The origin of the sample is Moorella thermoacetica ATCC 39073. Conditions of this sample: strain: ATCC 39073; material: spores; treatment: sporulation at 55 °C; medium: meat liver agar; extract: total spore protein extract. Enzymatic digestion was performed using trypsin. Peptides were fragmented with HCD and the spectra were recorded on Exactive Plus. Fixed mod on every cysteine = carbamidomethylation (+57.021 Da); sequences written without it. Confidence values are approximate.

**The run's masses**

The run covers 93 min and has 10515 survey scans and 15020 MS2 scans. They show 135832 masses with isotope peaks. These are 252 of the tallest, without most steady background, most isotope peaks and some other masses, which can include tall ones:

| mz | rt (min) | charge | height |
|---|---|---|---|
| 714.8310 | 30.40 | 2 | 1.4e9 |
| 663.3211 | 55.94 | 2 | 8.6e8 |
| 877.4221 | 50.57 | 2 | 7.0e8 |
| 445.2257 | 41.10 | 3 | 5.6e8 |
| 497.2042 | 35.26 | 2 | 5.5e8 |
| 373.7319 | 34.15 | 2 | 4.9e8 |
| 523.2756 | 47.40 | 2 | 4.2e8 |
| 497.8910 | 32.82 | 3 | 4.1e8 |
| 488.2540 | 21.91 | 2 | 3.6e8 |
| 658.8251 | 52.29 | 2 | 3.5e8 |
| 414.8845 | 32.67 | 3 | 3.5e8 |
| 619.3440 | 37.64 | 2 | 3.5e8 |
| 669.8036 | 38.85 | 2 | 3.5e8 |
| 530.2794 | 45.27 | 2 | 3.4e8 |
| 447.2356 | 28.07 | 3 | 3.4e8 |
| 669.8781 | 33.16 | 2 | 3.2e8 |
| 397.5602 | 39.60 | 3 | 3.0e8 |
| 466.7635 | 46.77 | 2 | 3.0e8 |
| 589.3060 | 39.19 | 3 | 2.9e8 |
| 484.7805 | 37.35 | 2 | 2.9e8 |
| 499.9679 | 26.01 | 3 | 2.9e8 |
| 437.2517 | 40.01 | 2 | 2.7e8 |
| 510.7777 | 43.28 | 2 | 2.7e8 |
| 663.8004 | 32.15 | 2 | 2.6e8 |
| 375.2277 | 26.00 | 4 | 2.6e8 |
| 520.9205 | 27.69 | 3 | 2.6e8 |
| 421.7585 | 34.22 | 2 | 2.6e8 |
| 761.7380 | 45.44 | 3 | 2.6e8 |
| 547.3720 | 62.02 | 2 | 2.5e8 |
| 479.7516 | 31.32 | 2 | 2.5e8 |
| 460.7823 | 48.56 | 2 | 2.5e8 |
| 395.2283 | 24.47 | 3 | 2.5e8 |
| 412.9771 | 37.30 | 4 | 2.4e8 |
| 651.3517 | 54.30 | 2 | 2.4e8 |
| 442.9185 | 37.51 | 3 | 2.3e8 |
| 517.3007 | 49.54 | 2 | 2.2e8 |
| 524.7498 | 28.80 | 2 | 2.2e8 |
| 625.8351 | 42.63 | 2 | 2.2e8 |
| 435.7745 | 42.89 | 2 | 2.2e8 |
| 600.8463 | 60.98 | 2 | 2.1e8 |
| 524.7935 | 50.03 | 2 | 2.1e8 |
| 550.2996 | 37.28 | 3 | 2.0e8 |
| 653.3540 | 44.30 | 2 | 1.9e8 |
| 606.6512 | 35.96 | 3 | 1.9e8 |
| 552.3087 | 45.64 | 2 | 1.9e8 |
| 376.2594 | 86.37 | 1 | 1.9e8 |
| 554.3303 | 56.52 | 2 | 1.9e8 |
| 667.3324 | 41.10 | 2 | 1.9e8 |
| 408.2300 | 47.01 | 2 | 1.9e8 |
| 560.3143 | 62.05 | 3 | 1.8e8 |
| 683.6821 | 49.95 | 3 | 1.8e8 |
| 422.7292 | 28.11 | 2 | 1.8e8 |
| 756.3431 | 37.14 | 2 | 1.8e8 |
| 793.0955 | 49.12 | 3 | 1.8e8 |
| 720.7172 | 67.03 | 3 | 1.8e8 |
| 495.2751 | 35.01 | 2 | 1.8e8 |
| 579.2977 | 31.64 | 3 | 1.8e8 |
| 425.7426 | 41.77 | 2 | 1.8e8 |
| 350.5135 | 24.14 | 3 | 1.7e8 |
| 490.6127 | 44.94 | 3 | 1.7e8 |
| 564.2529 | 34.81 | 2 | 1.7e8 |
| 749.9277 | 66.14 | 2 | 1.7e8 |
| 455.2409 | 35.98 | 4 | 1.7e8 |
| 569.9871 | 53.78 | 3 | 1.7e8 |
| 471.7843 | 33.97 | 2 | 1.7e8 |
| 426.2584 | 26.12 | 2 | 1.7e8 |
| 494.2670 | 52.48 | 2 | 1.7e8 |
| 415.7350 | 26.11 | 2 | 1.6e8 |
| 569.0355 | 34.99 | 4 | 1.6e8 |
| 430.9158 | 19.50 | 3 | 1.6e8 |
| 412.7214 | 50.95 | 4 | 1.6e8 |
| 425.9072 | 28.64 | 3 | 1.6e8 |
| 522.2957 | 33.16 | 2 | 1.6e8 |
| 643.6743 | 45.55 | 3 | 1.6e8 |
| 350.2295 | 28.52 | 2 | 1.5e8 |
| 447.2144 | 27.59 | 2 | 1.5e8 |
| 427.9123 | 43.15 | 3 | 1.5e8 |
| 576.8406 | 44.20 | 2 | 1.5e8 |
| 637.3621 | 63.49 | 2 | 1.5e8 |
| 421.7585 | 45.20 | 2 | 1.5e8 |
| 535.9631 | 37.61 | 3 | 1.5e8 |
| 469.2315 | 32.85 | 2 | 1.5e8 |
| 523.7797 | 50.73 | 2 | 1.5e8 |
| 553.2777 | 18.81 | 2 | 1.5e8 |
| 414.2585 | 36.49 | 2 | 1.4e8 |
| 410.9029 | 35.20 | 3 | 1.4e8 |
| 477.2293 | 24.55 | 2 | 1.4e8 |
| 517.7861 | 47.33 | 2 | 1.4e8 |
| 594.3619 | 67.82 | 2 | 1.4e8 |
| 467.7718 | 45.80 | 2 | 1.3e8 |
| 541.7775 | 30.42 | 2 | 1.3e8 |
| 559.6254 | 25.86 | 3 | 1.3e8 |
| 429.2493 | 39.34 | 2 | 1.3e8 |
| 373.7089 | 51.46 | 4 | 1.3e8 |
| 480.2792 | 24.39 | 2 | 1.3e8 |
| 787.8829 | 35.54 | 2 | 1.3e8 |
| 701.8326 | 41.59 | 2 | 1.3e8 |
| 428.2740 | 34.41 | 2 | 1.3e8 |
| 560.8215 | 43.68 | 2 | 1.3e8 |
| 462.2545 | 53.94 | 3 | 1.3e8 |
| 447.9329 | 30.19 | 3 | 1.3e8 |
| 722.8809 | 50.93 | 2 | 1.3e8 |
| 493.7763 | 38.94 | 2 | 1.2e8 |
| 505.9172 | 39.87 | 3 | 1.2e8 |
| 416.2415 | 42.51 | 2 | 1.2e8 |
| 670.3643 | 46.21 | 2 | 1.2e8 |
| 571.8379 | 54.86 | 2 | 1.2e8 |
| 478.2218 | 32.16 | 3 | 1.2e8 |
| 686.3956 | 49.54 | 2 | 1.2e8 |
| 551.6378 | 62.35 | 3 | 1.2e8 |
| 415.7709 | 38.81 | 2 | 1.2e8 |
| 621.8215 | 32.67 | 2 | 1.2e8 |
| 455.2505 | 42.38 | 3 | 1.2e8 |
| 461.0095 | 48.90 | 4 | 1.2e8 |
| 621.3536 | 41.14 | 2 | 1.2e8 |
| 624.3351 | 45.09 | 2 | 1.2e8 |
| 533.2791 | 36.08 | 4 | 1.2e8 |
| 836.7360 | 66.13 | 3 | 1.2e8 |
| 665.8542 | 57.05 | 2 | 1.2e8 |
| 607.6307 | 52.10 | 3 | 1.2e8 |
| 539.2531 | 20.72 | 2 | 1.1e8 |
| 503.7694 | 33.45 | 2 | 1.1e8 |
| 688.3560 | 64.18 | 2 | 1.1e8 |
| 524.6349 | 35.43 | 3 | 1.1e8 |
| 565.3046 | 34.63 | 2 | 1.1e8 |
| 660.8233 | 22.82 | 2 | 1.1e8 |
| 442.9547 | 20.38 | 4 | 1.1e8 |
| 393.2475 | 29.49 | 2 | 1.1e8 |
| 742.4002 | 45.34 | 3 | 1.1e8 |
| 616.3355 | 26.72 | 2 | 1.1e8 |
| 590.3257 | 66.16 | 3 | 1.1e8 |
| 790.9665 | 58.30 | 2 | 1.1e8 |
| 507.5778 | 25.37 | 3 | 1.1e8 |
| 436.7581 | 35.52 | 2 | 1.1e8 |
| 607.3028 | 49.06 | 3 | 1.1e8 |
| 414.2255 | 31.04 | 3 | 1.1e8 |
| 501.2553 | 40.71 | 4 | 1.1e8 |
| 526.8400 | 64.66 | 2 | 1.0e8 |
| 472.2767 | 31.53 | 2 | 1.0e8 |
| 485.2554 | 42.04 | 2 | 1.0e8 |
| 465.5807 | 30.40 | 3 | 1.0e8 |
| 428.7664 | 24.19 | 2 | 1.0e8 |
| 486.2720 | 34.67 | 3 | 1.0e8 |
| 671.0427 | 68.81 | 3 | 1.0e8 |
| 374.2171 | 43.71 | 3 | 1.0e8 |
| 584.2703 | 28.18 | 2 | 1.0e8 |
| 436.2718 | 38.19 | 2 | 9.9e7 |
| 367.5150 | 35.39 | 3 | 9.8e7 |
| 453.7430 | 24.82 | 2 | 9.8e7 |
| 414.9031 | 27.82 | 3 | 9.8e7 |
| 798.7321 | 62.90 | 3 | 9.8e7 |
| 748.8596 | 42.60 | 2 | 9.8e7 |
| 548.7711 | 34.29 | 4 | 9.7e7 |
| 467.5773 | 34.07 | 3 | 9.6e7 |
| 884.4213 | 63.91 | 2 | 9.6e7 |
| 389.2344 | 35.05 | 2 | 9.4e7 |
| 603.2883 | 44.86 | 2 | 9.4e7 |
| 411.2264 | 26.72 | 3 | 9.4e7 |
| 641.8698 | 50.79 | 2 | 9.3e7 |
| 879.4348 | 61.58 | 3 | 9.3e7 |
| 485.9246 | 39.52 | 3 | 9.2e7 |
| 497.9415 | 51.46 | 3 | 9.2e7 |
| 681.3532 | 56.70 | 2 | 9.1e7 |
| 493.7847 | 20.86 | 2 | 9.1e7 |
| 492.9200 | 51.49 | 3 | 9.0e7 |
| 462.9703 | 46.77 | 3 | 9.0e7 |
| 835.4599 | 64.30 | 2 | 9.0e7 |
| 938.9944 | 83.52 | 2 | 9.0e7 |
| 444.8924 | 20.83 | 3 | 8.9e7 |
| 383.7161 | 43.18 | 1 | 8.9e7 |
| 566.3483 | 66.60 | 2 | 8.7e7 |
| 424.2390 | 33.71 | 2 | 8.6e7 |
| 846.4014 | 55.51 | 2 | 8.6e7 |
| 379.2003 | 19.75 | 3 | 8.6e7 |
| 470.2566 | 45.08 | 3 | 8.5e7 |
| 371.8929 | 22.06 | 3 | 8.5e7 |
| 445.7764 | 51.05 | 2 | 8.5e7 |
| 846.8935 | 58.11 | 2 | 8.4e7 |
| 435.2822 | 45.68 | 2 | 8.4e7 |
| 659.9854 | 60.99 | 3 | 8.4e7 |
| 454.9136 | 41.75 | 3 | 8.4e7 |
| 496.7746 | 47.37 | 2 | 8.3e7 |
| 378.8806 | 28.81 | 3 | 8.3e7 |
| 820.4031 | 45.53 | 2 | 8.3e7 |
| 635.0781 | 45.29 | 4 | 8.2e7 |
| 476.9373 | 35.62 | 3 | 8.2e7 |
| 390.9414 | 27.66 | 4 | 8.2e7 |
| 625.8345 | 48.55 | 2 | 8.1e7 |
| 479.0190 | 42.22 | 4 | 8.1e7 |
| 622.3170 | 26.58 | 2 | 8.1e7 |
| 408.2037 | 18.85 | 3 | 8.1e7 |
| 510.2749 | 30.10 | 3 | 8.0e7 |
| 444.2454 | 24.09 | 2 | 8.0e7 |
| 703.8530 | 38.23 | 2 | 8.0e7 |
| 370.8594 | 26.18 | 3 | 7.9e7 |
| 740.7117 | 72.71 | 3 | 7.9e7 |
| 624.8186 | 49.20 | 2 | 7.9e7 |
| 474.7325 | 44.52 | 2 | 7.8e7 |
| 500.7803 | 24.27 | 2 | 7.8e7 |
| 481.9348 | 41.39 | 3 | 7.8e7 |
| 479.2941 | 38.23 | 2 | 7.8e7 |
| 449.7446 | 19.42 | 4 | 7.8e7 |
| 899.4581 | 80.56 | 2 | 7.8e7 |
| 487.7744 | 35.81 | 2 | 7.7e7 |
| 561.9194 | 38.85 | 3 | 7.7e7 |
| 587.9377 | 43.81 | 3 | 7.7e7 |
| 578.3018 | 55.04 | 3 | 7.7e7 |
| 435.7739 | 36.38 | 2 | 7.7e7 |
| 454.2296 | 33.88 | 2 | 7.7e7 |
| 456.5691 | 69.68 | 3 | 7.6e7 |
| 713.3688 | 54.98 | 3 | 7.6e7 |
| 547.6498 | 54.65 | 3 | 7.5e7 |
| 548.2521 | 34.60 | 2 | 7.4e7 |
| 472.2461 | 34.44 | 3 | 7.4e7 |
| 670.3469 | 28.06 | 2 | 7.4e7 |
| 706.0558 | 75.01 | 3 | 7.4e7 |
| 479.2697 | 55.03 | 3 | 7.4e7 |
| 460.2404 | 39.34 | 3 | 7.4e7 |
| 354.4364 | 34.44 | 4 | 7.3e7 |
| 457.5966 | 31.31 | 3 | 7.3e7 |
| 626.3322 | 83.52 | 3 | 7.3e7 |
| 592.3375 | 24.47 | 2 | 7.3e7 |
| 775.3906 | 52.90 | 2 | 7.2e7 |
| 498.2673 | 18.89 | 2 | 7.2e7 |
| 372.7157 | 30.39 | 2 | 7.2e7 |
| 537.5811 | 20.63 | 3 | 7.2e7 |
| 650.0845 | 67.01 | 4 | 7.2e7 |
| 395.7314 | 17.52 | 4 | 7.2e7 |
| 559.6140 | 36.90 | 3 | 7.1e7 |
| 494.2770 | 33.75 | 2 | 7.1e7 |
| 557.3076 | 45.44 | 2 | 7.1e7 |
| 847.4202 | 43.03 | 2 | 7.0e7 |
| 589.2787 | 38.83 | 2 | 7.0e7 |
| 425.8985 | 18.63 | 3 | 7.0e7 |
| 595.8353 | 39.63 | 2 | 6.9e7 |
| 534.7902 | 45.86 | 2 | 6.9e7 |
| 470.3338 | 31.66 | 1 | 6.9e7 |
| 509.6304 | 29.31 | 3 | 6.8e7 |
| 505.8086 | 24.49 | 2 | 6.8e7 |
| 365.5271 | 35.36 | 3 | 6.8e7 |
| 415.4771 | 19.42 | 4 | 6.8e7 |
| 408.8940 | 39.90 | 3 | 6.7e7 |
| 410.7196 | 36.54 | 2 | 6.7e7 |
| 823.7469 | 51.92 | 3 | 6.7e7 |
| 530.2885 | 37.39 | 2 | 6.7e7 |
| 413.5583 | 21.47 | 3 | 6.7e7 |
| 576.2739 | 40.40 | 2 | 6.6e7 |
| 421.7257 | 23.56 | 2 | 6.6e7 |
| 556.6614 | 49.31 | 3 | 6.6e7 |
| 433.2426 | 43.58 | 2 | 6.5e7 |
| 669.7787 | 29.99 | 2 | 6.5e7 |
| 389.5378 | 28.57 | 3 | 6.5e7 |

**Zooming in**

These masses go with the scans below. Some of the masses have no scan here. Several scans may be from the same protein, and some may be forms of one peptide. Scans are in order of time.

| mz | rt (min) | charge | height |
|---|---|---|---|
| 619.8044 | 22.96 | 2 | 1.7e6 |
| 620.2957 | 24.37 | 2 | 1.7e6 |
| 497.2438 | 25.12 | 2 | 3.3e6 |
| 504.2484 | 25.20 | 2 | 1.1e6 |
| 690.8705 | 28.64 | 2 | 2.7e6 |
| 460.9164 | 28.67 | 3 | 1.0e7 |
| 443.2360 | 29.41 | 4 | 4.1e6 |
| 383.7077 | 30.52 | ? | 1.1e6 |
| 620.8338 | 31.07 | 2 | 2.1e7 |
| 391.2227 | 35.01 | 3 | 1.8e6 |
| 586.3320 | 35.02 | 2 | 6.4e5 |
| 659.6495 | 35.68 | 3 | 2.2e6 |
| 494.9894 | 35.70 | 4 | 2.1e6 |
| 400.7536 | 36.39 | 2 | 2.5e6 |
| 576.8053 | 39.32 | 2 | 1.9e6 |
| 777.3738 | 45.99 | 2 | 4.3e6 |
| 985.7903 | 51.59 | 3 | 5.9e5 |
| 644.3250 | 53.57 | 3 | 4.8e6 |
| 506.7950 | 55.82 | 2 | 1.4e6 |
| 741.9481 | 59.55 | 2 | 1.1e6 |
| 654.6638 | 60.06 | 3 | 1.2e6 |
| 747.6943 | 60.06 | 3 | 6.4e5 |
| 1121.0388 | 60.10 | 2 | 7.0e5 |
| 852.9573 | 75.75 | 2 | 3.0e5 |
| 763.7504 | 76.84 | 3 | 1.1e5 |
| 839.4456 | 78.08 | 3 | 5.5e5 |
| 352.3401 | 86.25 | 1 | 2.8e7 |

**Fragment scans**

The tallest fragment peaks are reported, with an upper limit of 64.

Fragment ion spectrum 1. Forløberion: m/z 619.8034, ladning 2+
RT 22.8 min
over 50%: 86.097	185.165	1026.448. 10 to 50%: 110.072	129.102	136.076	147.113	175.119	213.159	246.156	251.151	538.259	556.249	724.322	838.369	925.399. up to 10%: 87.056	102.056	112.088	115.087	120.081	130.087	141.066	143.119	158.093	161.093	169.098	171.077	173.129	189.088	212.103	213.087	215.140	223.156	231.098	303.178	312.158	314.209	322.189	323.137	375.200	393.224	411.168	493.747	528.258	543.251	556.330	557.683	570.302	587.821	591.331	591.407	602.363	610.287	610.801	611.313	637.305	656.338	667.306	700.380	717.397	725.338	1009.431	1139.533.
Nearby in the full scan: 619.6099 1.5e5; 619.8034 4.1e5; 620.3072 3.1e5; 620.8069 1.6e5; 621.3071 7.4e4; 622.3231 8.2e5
First choice: VITSNGEYEAR - near certain
From: Thioredoxin reductase (Moth_2420, Q2RFT7)
Interpreted peaks: 185.165 a2; 1026.448 y9; 86.097 immonium L/I; 175.119 y1; 213.159 b2; 925.399 y8; 246.156 y2; 838.369 y7; 538.259 y4; 136.076 immonium Y; 724.322 y6; 161.093 TS-CO internal; 1009.431 y9-NH3; 158.093 y1-NH3; 375.200 y3; 189.088 TS internal; 610.801 prec-H2O^2; 215.140 IT internal; 171.077 TS-H2O internal; 102.056 immonium E; 314.209 b3; 87.056 immonium N; 112.088 immonium R-NH3; 667.306 y5; 1139.533 y10

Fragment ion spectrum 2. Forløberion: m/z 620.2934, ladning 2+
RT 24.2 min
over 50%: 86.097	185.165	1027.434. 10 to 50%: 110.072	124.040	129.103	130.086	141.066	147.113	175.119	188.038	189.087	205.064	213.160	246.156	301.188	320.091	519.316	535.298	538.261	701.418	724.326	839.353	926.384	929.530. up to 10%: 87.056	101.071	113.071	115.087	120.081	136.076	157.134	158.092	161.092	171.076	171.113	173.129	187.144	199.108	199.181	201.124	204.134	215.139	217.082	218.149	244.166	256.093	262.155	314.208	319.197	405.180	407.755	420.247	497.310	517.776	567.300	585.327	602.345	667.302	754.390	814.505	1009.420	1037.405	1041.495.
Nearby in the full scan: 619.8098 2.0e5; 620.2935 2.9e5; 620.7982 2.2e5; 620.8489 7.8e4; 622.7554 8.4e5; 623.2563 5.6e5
Compared with scan 1, this peptide measures about 0.98 Da heavier. The peaks in common include scan 1's b2, b3, y1, y2, y4, y5 and y6. Shifted by that mass: that scan's y7 to 839.353, y8 to 926.384, y9 to 1027.434.
First choice: VITSN[+0.9840]GEYEAR - near certain
From: Thioredoxin reductase (Moth_2420, Q2RFT7)
Interpreted peaks: 185.165 a2; 86.097 immonium L/I; 1027.434 y9; 213.160 b2; 724.326 y6; 839.353 y7; 926.384 y8; 175.119 y1; 246.156 y2; 538.261 y4; 189.087 TS internal; 161.092 TS-CO internal; 136.076 immonium Y; 1009.420 y9-H2O; 314.208 b3; 215.139 IT internal; 187.144 IT-CO internal; 171.076 TS-H2O internal; 667.302 y5; 158.092 y1-NH3

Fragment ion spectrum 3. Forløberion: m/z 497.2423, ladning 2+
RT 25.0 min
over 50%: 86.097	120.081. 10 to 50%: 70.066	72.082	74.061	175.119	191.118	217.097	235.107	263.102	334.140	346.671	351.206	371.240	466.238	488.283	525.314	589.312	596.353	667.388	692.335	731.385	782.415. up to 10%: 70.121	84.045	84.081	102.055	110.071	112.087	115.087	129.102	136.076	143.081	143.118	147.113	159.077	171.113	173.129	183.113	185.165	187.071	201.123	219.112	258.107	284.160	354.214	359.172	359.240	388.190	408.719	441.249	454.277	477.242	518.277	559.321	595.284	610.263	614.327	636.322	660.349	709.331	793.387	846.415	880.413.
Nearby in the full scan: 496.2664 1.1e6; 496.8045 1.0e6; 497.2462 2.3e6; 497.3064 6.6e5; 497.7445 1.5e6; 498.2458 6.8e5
First choice: FDAAAM[+15.9949]PVR - very likely
From: 3-oxoacyl-[acyl-carrier-protein] synthase 2 (Moth_0950, Q2RJX3)
Interpreted peaks: 120.081 immonium F; 263.102 b2; 667.388 y7-CH4SO; 175.119 y1; 235.107 a2; 525.314 y5-CH4SO; 589.312 y5; 371.240 y3; 596.353 y6-CH4SO; 334.140 b3; 731.385 y7; 70.066 immonium P; 72.082 immonium V; 782.415 y8-CH4SO; 660.349 y6; 518.277 y4; 846.415 y8; 143.081 AA internal; 354.214 y3-NH3; 454.277 y4-CH4SO; 115.087 AA-CO internal; 187.071 DA internal; 112.087 immonium R-NH3; 159.077 DA-CO internal; 258.107 DAA internal

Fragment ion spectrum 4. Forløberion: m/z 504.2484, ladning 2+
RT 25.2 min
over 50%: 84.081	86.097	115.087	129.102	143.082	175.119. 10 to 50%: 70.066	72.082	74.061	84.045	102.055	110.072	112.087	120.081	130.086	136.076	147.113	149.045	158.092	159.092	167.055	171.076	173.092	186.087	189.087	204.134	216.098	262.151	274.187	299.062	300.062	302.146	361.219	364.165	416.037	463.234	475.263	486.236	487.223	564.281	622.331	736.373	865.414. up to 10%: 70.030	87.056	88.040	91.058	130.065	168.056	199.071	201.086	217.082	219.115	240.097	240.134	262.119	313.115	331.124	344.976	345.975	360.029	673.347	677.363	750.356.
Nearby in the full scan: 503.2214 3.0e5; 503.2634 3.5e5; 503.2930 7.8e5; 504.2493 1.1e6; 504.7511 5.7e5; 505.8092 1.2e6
First choice: AAENFNVSR - near certain
From: aspartate ammonia-lyase (Moth_1273, Q2RJ02)
Interpreted peaks: 175.119 y1; 115.087 a2; 143.082 b2; 72.082 immonium V; 736.373 y6; 102.055 immonium E; 120.081 immonium F; 475.263 y4; 622.331 y5; 262.151 y2; 84.045 immonium E-H2O; 865.414 y7; 158.092 y1-NH3; 361.219 y3; 112.087 immonium R-NH3; 87.056 immonium N

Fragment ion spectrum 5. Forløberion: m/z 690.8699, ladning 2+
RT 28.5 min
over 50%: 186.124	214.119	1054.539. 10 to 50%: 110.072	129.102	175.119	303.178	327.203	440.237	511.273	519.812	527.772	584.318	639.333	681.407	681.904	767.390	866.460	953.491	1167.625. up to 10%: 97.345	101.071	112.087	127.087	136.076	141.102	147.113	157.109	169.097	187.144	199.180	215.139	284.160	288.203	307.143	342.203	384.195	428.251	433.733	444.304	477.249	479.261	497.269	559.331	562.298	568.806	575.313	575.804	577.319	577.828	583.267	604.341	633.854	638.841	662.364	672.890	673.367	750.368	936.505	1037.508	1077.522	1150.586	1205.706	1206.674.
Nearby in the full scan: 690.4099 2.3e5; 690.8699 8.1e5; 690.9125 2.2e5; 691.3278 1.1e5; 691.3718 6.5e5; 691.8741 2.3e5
First choice: NVLTSVQQAHQR - near certain
From: Spore coat protein (Moth_1783, Q2RHK5)
Interpreted peaks: 186.124 a2; 214.119 b2; 1054.539 y9; 175.119 y1; 1167.625 y10; 953.491 y8; 767.390 y6; 327.203 b3; 584.318 y10^2; 639.333 y5; 866.460 y7; 440.237 y3; 511.273 y4; 303.178 y2; 527.772 y9^2; 110.072 immonium H; 215.139 LT internal; 428.251 b4; 477.249 y8^2; 112.087 immonium R-NH3; 575.313 y10-H2O^2; 750.368 y6-NH3; 1037.508 y9-NH3; 101.071 immonium Q; 633.854 y11^2; 157.109 y1-H2O; 433.733 y7^2; 187.144 LT-CO internal; 497.269 b5-H2O; 384.195 y6^2; 575.804 y10-NH3^2
Likely co-fragmented peptide: ILDLTHKDLRR/2 at m/z 690.41, with 342.203 b3; 444.304 y3; 559.331 y4; 1205.706 b10

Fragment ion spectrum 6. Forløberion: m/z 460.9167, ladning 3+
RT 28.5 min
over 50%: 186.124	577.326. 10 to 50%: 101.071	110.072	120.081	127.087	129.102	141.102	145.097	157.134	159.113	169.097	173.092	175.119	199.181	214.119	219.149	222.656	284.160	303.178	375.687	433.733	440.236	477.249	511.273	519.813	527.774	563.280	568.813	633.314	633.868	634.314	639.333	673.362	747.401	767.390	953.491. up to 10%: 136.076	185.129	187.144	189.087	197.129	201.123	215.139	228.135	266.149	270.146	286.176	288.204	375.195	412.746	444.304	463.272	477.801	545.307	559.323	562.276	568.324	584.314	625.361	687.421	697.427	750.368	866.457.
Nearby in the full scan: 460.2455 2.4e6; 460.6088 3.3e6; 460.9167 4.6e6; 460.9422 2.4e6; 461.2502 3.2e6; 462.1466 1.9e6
Same neutral mass as scan 5, in a different charge state and at about the same time. Shared peaks include scan 5's y5, y6, y7, y7^2, y8, y8^2, y9^2 and y10^2.
First choice: NVLTSVQQAHQR - near certain
From: Spore coat protein (Moth_1783, Q2RHK5)
Interpreted peaks: 186.124 a2; 175.119 y1; 767.390 y6; 639.333 y5; 214.119 b2; 511.273 y4; 440.236 y3; 953.491 y8; 527.774 y9^2; 375.687 y6-NH3^2; 110.072 immonium H; 303.178 y2; 101.071 immonium Q; 477.249 y8^2; 433.733 y7^2; 866.457 y7; 584.314 y10^2; 750.368 y6-NH3

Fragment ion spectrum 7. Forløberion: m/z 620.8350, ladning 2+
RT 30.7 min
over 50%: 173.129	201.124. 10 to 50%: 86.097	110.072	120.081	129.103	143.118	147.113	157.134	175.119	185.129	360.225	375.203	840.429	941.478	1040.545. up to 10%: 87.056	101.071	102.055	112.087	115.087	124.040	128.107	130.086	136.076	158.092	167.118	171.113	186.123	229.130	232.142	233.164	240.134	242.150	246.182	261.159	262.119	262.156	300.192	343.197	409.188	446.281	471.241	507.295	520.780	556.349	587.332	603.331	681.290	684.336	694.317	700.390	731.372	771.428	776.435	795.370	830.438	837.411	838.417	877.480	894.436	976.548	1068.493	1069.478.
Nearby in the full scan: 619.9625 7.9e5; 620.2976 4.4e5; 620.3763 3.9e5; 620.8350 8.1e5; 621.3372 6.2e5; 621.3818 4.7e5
First choice: unidentified

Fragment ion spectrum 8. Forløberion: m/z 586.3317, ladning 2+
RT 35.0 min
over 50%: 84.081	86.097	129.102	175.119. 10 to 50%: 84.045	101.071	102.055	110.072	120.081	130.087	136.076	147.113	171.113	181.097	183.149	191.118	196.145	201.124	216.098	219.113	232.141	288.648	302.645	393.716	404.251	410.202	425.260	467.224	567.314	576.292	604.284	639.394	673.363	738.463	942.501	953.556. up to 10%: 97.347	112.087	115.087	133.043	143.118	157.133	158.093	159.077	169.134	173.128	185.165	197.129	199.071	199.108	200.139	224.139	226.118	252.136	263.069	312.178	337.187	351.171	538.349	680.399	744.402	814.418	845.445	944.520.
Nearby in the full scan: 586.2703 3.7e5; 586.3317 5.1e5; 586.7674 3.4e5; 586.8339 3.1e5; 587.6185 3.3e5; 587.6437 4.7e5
First choice: FASQVTIIHR - near certain
From: Thioredoxin reductase (Moth_2420, Q2RFT7)
Interpreted peaks: 86.097 immonium L/I; 175.119 y1; 110.072 immonium H; 120.081 immonium F; 639.394 y5; 738.463 y6; 191.118 a2; 219.113 b2; 84.045 immonium Q-NH3; 953.556 y8; 101.071 immonium Q; 425.260 y3; 158.093 y1-NH3; 112.087 immonium R-NH3; 538.349 y4; 312.178 y2

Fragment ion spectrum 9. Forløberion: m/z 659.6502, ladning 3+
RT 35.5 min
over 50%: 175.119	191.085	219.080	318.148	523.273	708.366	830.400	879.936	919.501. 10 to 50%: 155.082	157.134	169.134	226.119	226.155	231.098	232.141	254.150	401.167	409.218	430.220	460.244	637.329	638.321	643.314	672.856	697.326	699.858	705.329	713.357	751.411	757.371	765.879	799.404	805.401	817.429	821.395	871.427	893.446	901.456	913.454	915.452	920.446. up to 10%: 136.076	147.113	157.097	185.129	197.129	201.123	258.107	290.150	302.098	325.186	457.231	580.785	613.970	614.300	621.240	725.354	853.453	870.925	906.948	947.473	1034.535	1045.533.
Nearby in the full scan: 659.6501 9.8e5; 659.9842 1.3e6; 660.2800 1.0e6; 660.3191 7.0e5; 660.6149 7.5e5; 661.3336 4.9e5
First choice: M[+15.9949]AVEDAALDLDKENRDR - near certain
From: 3-oxoacyl-[acyl-carrier-protein] synthase 2 (Moth_0950, Q2RJX3)
Interpreted peaks: 830.400 y14^2; 175.119 y1; 879.936 y15^2; 191.085 a2; 708.366 y12^2; 219.080 b2; 318.148 b3; 523.273 y8^2; 765.879 y13^2; 409.218 y6^2; 821.395 y14-H2O^2; 254.150 b3-CH4SO; 915.452 y16^2; 638.321 prec-CH4SO^3; 157.134 AL-CO internal; 871.427 y15-NH3^2; 817.429 y6; 637.329 y10^2; 155.082 b2-CH4SO; 699.858 y12-NH3^2; 757.371 y13-NH3^2; 185.129 AL internal; 258.107 DAA internal; 870.925 y15-H2O^2; 580.785 y9^2; 457.231 LDLD internal; 906.948 y16-NH3^2; 1045.533 y8

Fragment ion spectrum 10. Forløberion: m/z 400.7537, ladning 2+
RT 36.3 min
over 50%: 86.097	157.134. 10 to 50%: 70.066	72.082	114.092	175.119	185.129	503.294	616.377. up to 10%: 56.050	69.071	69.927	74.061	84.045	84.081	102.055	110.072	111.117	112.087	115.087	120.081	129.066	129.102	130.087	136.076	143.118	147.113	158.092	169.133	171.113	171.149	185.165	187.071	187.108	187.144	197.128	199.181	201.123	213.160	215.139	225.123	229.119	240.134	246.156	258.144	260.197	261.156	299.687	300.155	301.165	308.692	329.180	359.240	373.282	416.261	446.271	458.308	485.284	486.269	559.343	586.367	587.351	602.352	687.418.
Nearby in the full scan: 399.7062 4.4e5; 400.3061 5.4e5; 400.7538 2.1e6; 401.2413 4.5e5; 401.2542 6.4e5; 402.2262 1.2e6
First choice: LTGIGLAR - toss-up / TIVAGIAR - toss-up / AIIGSLAR - long shot
More than one sequence is compatible with the scan.
From: aspartate ammonia-lyase (Moth_1273, Q2RJ02), if the peptide is right
Interpreted peaks for the leading candidate: 86.097 immonium L/I; 175.119 y1; 197.128 b2-H2O; 74.061 immonium T; 215.139 b2; 586.367 y6; 246.156 y2; 112.087 immonium R-NH3; 359.240 y3; 158.092 y1-NH3; 187.144 a2; 416.261 y4; 329.180 TGIG internal; 687.418 y7

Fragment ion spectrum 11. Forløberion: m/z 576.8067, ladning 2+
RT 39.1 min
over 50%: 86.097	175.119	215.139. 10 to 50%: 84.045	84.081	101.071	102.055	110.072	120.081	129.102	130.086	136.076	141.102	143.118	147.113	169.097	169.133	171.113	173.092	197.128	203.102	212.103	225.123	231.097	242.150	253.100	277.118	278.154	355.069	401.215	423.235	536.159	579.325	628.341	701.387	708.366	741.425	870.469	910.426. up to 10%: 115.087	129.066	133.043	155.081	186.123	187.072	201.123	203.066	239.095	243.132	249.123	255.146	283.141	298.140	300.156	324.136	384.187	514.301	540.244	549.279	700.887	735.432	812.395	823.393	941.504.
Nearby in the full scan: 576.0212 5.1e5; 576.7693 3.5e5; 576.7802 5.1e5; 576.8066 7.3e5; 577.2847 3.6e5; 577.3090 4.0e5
First choice: GGPAEINLPER - near certain
From: aspartate ammonia-lyase (Moth_1273, Q2RJ02)
Interpreted peaks: 86.097 immonium L/I; 175.119 y1; 741.425 y6; 84.045 immonium E-H2O; 870.469 y7; 628.341 y5; 102.055 immonium E; 212.103 b3; 401.215 y3; 298.140 PAE internal; 941.504 y8; 384.187 y3-NH3; 514.301 y4; 283.141 b4; 255.146 a4

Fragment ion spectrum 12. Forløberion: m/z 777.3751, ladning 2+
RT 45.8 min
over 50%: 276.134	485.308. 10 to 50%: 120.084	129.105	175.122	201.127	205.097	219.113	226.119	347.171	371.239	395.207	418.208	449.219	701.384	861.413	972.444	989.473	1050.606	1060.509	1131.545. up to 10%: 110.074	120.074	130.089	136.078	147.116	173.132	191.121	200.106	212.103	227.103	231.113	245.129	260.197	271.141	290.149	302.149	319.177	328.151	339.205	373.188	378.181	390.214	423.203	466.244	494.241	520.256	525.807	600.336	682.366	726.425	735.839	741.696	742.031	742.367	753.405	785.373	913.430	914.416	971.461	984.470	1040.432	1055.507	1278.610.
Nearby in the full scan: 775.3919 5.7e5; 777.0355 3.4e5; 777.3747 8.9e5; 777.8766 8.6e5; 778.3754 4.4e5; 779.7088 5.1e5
First choice: FGAFAAQCTDPQLK - near certain
From: Spore coat protein (Moth_1783, Q2RHK5)
Interpreted peaks: 485.308 y4; 276.134 b3; 1060.509 y9; 205.097 b2; 1131.545 y10; 861.413 y7; 347.171 GAFA internal; 226.119 PQ internal; 989.473 y8; 972.444 y8-NH3; 395.207 a4; 418.208 FAAQ internal; 219.113 AF internal; 701.384 y6; 339.205 PQL internal; 260.197 y2; 466.244 a5; 290.149 AFA internal; 1278.610 y11; 600.336 y5; 494.241 b5; 423.203 b4; 971.461 y8-H2O; 271.141 AAQ internal

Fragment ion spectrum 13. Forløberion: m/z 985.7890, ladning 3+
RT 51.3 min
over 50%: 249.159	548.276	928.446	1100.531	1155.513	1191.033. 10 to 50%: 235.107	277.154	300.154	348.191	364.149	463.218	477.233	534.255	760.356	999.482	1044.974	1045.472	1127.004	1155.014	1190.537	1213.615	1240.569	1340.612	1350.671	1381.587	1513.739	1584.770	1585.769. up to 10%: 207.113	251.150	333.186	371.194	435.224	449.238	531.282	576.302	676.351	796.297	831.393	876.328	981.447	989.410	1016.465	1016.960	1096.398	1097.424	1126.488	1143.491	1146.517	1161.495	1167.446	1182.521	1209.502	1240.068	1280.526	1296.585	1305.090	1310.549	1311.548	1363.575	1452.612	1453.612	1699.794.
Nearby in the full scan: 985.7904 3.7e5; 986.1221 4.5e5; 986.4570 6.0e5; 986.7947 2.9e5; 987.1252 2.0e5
First choice: IYAEVAGYGCTADAYHITAPAPDGSAASR - near certain
From: 3-oxoacyl-[acyl-carrier-protein] synthase 2 (Moth_0950, Q2RJX3)
Interpreted peaks: 928.446 y10; 548.276 y6; 1100.531 y12; 1155.513 y23^2 M+1; 249.159 a2; 1191.033 y24^2 M+1; 277.154 b2; 999.482 y11; 760.356 y8; 1045.472 y21^2 M+1; 1350.671 y14; 1213.615 y13; 348.191 b3; 364.149 YAE internal; 1155.014 y23^2; 1190.537 y24^2; 477.233 b4; 300.154 AEV internal; 463.218 YAEV internal; 1044.974 y21^2; 235.107 YA internal; 1585.769 y16 M+1; 1513.739 y15; 1584.770 y16; 576.302 b5; 1016.960 y20^2 M+1; 449.238 a4; 371.194 AEVA internal; 831.393 y9; 1240.068 y25^2; 207.113 YA-CO internal; 1699.794 y17; 251.150 HI internal; 1016.465 y20^2; 333.186 y3

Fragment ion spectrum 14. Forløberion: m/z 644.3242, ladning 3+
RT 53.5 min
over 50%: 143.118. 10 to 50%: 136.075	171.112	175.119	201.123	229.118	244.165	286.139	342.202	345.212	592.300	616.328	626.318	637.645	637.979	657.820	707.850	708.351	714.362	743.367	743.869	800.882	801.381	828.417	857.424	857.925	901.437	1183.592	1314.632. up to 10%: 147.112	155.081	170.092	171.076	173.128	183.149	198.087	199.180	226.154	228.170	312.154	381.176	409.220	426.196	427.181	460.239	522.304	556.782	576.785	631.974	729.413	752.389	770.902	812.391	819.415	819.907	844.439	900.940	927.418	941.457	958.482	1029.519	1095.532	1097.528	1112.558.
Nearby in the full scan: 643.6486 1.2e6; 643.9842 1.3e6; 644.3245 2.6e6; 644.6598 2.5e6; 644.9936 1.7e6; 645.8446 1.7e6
First choice: not identified

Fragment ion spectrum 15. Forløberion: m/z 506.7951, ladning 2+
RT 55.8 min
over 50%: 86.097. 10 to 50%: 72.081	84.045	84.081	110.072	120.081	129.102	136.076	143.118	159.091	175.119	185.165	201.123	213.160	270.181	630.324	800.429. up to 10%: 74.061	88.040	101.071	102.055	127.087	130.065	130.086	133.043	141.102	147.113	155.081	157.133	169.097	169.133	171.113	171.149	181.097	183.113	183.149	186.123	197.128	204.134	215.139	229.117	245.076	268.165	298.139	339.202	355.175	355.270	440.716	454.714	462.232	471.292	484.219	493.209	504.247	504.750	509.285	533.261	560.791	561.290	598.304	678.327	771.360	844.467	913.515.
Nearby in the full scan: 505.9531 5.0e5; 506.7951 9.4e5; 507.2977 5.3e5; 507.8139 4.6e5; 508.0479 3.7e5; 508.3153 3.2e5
First choice: VLGLPAWEK - near certain
From: 5-formyltetrahydrofolate cyclo-ligase (Moth_2140, Q2RGK7)
Interpreted peaks: 86.097 immonium L/I; 72.081 immonium V; 185.165 a2; 630.324 y5; 143.118 LG-CO internal; 270.181 b3; 129.102 y1-H2O; 213.160 b2; 800.429 y7; 84.081 immonium K-NH3; 159.091 immonium W; 84.045 immonium E-H2O; 102.055 immonium E; 147.113 y1; 169.097 PA internal; 462.232 y3; 171.113 LG internal; 141.102 PA-CO internal; 484.219 PAWE internal; 355.175 PAW internal; 130.086 y1-NH3; 268.165 GLP internal; 339.202 GLPA internal; 913.515 y8

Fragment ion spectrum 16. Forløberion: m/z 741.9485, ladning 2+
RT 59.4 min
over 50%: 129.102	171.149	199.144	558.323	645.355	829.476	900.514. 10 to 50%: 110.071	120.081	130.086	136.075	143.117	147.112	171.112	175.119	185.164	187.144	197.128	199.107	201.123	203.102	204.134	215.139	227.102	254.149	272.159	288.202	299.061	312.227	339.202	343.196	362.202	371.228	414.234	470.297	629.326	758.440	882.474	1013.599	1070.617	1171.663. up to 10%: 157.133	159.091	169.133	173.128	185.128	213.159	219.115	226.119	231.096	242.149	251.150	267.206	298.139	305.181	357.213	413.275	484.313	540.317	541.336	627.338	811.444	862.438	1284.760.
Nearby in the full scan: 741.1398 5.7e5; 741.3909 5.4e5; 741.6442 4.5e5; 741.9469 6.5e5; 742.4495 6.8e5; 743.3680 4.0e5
First choice: VVITGLAAISPVGTGK - near certain
From: 3-oxoacyl-[acyl-carrier-protein] synthase 2 (Moth_0950, Q2RJX3)
Interpreted peaks: 199.144 b2; 558.323 y6; 645.355 y7; 171.149 a2; 900.514 y10; 129.102 y1-H2O; 829.476 y9; 758.440 y8; 1171.663 y13; 362.202 y4; 1070.617 y12; 215.139 IT internal; 272.159 ITG internal; 470.297 b5; 185.164 VI-CO internal; 371.228 VITG internal; 312.227 b3; 254.149 PVG internal; 147.112 y1; 143.117 GL-CO internal; 1013.599 y11; 343.196 TGLA internal; 201.123 IS internal; 187.144 IT-CO internal; 204.134 y2; 171.112 GL internal; 197.128 PV internal; 130.086 y1-NH3; 540.317 y6-H2O; 305.181 y3; 213.159 VI internal; 1284.760 y14; 242.149 GLA internal; 169.133 PV-CO internal; 413.275 b4; 157.133 LA-CO internal; 627.338 y7-H2O; 173.128 IS-CO internal; 185.128 LA internal

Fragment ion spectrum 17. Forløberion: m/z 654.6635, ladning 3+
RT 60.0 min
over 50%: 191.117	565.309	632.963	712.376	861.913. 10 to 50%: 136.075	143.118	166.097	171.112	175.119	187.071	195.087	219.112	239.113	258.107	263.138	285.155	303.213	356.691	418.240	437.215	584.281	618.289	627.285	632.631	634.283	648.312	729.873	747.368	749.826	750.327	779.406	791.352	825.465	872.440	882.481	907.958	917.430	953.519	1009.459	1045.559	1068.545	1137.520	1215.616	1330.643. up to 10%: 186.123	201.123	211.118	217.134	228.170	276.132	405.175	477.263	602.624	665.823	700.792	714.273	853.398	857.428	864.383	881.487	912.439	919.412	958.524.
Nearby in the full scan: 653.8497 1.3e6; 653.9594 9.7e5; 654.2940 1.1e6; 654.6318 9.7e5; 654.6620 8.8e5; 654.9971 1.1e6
First choice: FAGEVKDFDAGLFFDRK - near certain
From: 3-oxoacyl-[acyl-carrier-protein] synthase 2 (Moth_0950, Q2RJX3)
Interpreted peaks: 712.376 y5; 191.117 a2; 565.309 y4; 143.118 GL-CO internal; 303.213 y2; 219.112 b2; 882.481 y7; 1137.520 b11; 356.691 y5^2; 872.440 y15^2; 953.519 y8; 1330.643 y11; 418.240 y3; 729.873 y12^2; 171.112 GL internal; 779.406 y13^2; 825.465 y6; 187.071 GE internal; 1215.616 y10; 258.107 AGE internal; 907.958 y16^2; 1068.545 y9; 747.368 b7; 1009.459 b9; 228.170 VK internal; 477.263 y8^2; 276.132 b3; 405.175 b4; 665.823 y11^2

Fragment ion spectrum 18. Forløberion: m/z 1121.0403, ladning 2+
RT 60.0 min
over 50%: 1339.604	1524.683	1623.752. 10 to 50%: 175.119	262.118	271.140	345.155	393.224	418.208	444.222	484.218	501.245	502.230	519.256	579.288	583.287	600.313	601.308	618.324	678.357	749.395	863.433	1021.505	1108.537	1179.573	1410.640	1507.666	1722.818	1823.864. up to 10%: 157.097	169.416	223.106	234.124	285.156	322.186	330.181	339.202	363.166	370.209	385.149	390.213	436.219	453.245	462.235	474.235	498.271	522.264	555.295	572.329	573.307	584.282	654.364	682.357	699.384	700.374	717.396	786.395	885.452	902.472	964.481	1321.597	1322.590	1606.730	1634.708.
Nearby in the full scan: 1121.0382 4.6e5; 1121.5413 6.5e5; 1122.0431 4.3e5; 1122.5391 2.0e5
First choice: GVNFTVVNACASGTNAVGEAFR - near certain
From: 3-oxoacyl-[acyl-carrier-protein] synthase 2 (Moth_0950, Q2RJX3)
Interpreted peaks: 1524.683 y15; 1623.752 y16; 1339.604 y13; 579.288 y5; 1410.640 y14; 1108.537 y11; 600.313 b6-H2O; 1179.573 y12; 271.140 b3; 1021.505 y10; 1722.818 y17; 393.224 y3; 345.155 NFT-H2O internal; 618.324 b6; 1823.864 y18; 175.119 y1; 501.245 b5-H2O; 519.256 b5; 502.230 b5-NH3; 678.357 y6; 1507.666 y15-NH3; 418.208 b4; 262.118 NF internal; 749.395 y7; 863.433 y8; 1606.730 y16-NH3; 322.186 y2; 390.213 a4; 699.384 b7-H2O; 234.124 NF-CO internal; 902.472 b9; 964.481 y9; 157.097 b2; 717.396 b7; 363.166 NFT internal; 522.264 y4; 462.235 VNFT internal; 885.452 b9-NH3; 1322.590 y13-H2O M+1; 285.156 VNA internal; 1321.597 y13-H2O

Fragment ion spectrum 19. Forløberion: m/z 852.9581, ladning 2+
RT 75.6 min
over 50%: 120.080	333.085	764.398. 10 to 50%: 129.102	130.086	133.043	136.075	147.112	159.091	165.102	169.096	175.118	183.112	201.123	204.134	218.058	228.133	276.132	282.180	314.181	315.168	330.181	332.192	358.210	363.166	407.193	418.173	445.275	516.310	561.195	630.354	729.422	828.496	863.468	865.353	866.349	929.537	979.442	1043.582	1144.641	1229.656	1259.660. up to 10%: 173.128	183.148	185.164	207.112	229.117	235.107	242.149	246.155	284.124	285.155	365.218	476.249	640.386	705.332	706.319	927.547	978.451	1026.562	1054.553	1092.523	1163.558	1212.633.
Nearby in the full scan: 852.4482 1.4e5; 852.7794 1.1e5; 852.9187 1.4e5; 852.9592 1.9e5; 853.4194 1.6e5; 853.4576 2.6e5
First choice: ISFQWNTVVNAIQGK - near certain
From: Thioredoxin reductase (Moth_2420, Q2RFT7)
Interpreted peaks: 120.080 immonium F; 129.102 y1-H2O; 729.422 y7; 1043.582 y10; 1229.656 y11; 332.192 y3; 204.134 y2; 630.354 y6; 201.123 b2; 147.112 y1; 330.181 b3-H2O; 929.537 y9; 159.091 immonium W; 445.275 y4; 315.168 y3-NH3; 828.496 y8; 363.166 SFQ internal; 314.181 y3-H2O; 130.086 y1-NH3; 183.112 b2-H2O; 516.310 y5; 365.218 y7^2; 1026.562 y10-NH3; 173.128 a2; 1212.633 y11-NH3; 476.249 b4; 285.155 VNA internal
Likely co-fragmented peptide: CGDIDPAIVPFLMEK/2 at m/z 852.92, with 218.058 b2; 333.085 b3; 407.193 y3; 561.195 b5; 764.398 y6; 863.468 y7; 1144.641 y10; 1259.660 y11

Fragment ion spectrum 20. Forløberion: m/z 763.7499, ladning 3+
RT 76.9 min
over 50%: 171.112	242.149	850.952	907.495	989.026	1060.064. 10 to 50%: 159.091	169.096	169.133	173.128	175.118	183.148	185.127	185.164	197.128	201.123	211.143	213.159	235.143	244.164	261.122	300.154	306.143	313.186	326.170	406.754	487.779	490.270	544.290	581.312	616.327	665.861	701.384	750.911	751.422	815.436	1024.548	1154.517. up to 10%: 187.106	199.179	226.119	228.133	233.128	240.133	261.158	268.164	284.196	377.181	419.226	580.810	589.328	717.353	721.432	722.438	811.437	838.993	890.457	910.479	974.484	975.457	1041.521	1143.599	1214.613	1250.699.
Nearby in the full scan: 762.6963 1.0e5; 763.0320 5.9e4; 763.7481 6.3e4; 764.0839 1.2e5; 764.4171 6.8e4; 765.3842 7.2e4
First choice: AVAAYLAEVAVAGESQLRPFAR - near certain
From: Replication restart protein PriA (priA, Q2RK26)
Interpreted peaks: 850.952 y16^2; 907.495 y17^2; 1060.064 y20^2; 242.149 b3; 171.112 b2; 989.026 y18^2; 175.118 y1; 815.436 y15^2; 701.384 y13^2; 1024.548 y19^2; 750.911 y14^2; 313.186 b4; 306.143 AAY internal; 490.270 y4; 665.861 y12^2; 185.127 LA internal; 300.154 AEV internal; 616.327 y11^2; 487.779 y8^2; 580.810 y10^2; 419.226 AAYL internal; 1214.613 y11-NH3; 589.328 b6; 228.133 VAG internal

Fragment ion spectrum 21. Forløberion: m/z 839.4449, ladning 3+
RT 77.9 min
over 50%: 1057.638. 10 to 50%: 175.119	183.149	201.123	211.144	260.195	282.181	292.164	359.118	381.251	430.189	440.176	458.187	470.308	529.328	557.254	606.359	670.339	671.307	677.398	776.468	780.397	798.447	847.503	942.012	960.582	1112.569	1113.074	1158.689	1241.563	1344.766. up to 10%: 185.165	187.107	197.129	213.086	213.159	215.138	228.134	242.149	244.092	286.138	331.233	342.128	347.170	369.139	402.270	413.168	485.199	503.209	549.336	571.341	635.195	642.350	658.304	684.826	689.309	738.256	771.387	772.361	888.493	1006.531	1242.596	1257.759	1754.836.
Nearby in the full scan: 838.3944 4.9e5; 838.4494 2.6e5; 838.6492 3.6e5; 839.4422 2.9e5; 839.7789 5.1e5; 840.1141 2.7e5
First choice: GDADVVITGGSEASVTPLAVAGFAALK - near certain
From: 3-oxoacyl-[acyl-carrier-protein] synthase 2 (Moth_0950, Q2RJX3)
Interpreted peaks: 1057.638 y11; 847.503 y9; 606.359 y6; 458.187 b5; 677.398 y7; 1158.689 y12; 776.468 y8; 183.149 PL-CO internal; 557.254 b6; 282.181 PLA internal; 211.144 PL internal; 359.118 b4; 440.176 b5-H2O; 670.339 b7; 529.328 y11^2; 430.189 a5; 381.251 PLAV internal; 960.582 y10; 260.195 y2; 1241.563 b14-H2O; 201.123 VT internal; 286.138 ADV internal; 215.138 IT internal; 549.336 y5; 771.387 b8; 244.092 b3; 185.165 VI-CO internal; 213.159 VI internal; 331.233 y3; 402.270 y4; 242.149 AVA internal; 571.341 y12-NH3^2; 347.170 AGFA internal; 197.129 IT-H2O internal; 1257.759 y13; 228.134 VAG internal; 187.107 SV internal

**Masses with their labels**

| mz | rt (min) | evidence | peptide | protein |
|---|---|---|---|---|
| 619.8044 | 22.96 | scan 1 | VITSNGEYEAR | Thioredoxin reductase (Q2RFT7) |
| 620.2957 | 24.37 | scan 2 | VITSN[+0.9840]GEYEAR | Thioredoxin reductase (Q2RFT7) |
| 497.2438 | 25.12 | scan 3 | FDAAAM[+15.9949]PVR | 3-oxoacyl-[acyl-carrier-protein] synthase 2 (Q2RJX3) |
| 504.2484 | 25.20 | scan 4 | AAENFNVSR | aspartate ammonia-lyase (Q2RJ02) |
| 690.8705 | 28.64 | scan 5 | NVLTSVQQAHQR | Spore coat protein (Q2RHK5) |
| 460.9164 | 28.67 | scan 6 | NVLTSVQQAHQR | Spore coat protein (Q2RHK5) |
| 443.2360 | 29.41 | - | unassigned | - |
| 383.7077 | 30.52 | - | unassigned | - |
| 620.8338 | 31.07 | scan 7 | unassigned | - |
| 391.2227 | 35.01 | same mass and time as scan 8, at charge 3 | FASQVTIIHR | Thioredoxin reductase (Q2RFT7) |
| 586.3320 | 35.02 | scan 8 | FASQVTIIHR | Thioredoxin reductase (Q2RFT7) |
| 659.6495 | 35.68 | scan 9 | M[+15.9949]AVEDAALDLDKENRDR | 3-oxoacyl-[acyl-carrier-protein] synthase 2 (Q2RJX3) |
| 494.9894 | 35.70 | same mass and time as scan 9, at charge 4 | M[+15.9949]AVEDAALDLDKENRDR | 3-oxoacyl-[acyl-carrier-protein] synthase 2 (Q2RJX3) |
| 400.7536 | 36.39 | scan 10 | LTGIGLAR (uncertain) | aspartate ammonia-lyase (Q2RJ02), if the peptide is right |
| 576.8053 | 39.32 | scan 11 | GGPAEINLPER | aspartate ammonia-lyase (Q2RJ02) |
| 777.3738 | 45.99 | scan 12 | FGAFAAQCTDPQLK | Spore coat protein (Q2RHK5) |
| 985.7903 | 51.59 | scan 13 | IYAEVAGYGCTADAYHITAPAPDGSAASR | 3-oxoacyl-[acyl-carrier-protein] synthase 2 (Q2RJX3) |
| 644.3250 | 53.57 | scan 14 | unassigned | - |
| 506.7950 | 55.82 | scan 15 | VLGLPAWEK | 5-formyltetrahydrofolate cyclo-ligase (Q2RGK7) |
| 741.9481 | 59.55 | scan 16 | VVITGLAAISPVGTGK | 3-oxoacyl-[acyl-carrier-protein] synthase 2 (Q2RJX3) |
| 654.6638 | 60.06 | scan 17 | FAGEVKDFDAGLFFDRK | 3-oxoacyl-[acyl-carrier-protein] synthase 2 (Q2RJX3) |
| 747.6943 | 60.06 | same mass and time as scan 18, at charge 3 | GVNFTVVNACASGTNAVGEAFR | 3-oxoacyl-[acyl-carrier-protein] synthase 2 (Q2RJX3) |
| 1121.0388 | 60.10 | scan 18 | GVNFTVVNACASGTNAVGEAFR | 3-oxoacyl-[acyl-carrier-protein] synthase 2 (Q2RJX3) |
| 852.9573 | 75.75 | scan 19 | ISFQWNTVVNAIQGK | Thioredoxin reductase (Q2RFT7) |
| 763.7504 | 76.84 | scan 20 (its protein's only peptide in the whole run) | AVAAYLAEVAVAGESQLRPFAR | priA (rests on one peptide) |
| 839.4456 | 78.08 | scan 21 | GDADVVITGGSEASVTPLAVAGFAALK | 3-oxoacyl-[acyl-carrier-protein] synthase 2 (Q2RJX3) |
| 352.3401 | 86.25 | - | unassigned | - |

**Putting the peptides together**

- Scans 1, 2, 8 and 19: 3 peptides of Thioredoxin reductase (Moth_2420, Q2RFT7). These scans cover residues 93-103, 164-173 and 193-207 of its 304 residues.
- Scans 3, 9, 13, 16, 17, 18 and 21: 7 peptides of 3-oxoacyl-[acyl-carrier-protein] synthase 2 (Moth_0950, Q2RJX3). These scans cover residues 5-20, 40-65, 83-99, 154-175, 180-206 and 253-281 of its 411 residues.
- Scans 4 and 11: 2 peptides of aspartate ammonia-lyase (Moth_1273, Q2RJ02). These scans cover residues 28-36 and 302-312 of its 476 residues. Scan 10 may belong here too.
- Scans 5, 6 and 12: 2 peptides of Spore coat protein (Moth_1783, Q2RHK5). These scans cover residues 48-73 of its 88 residues.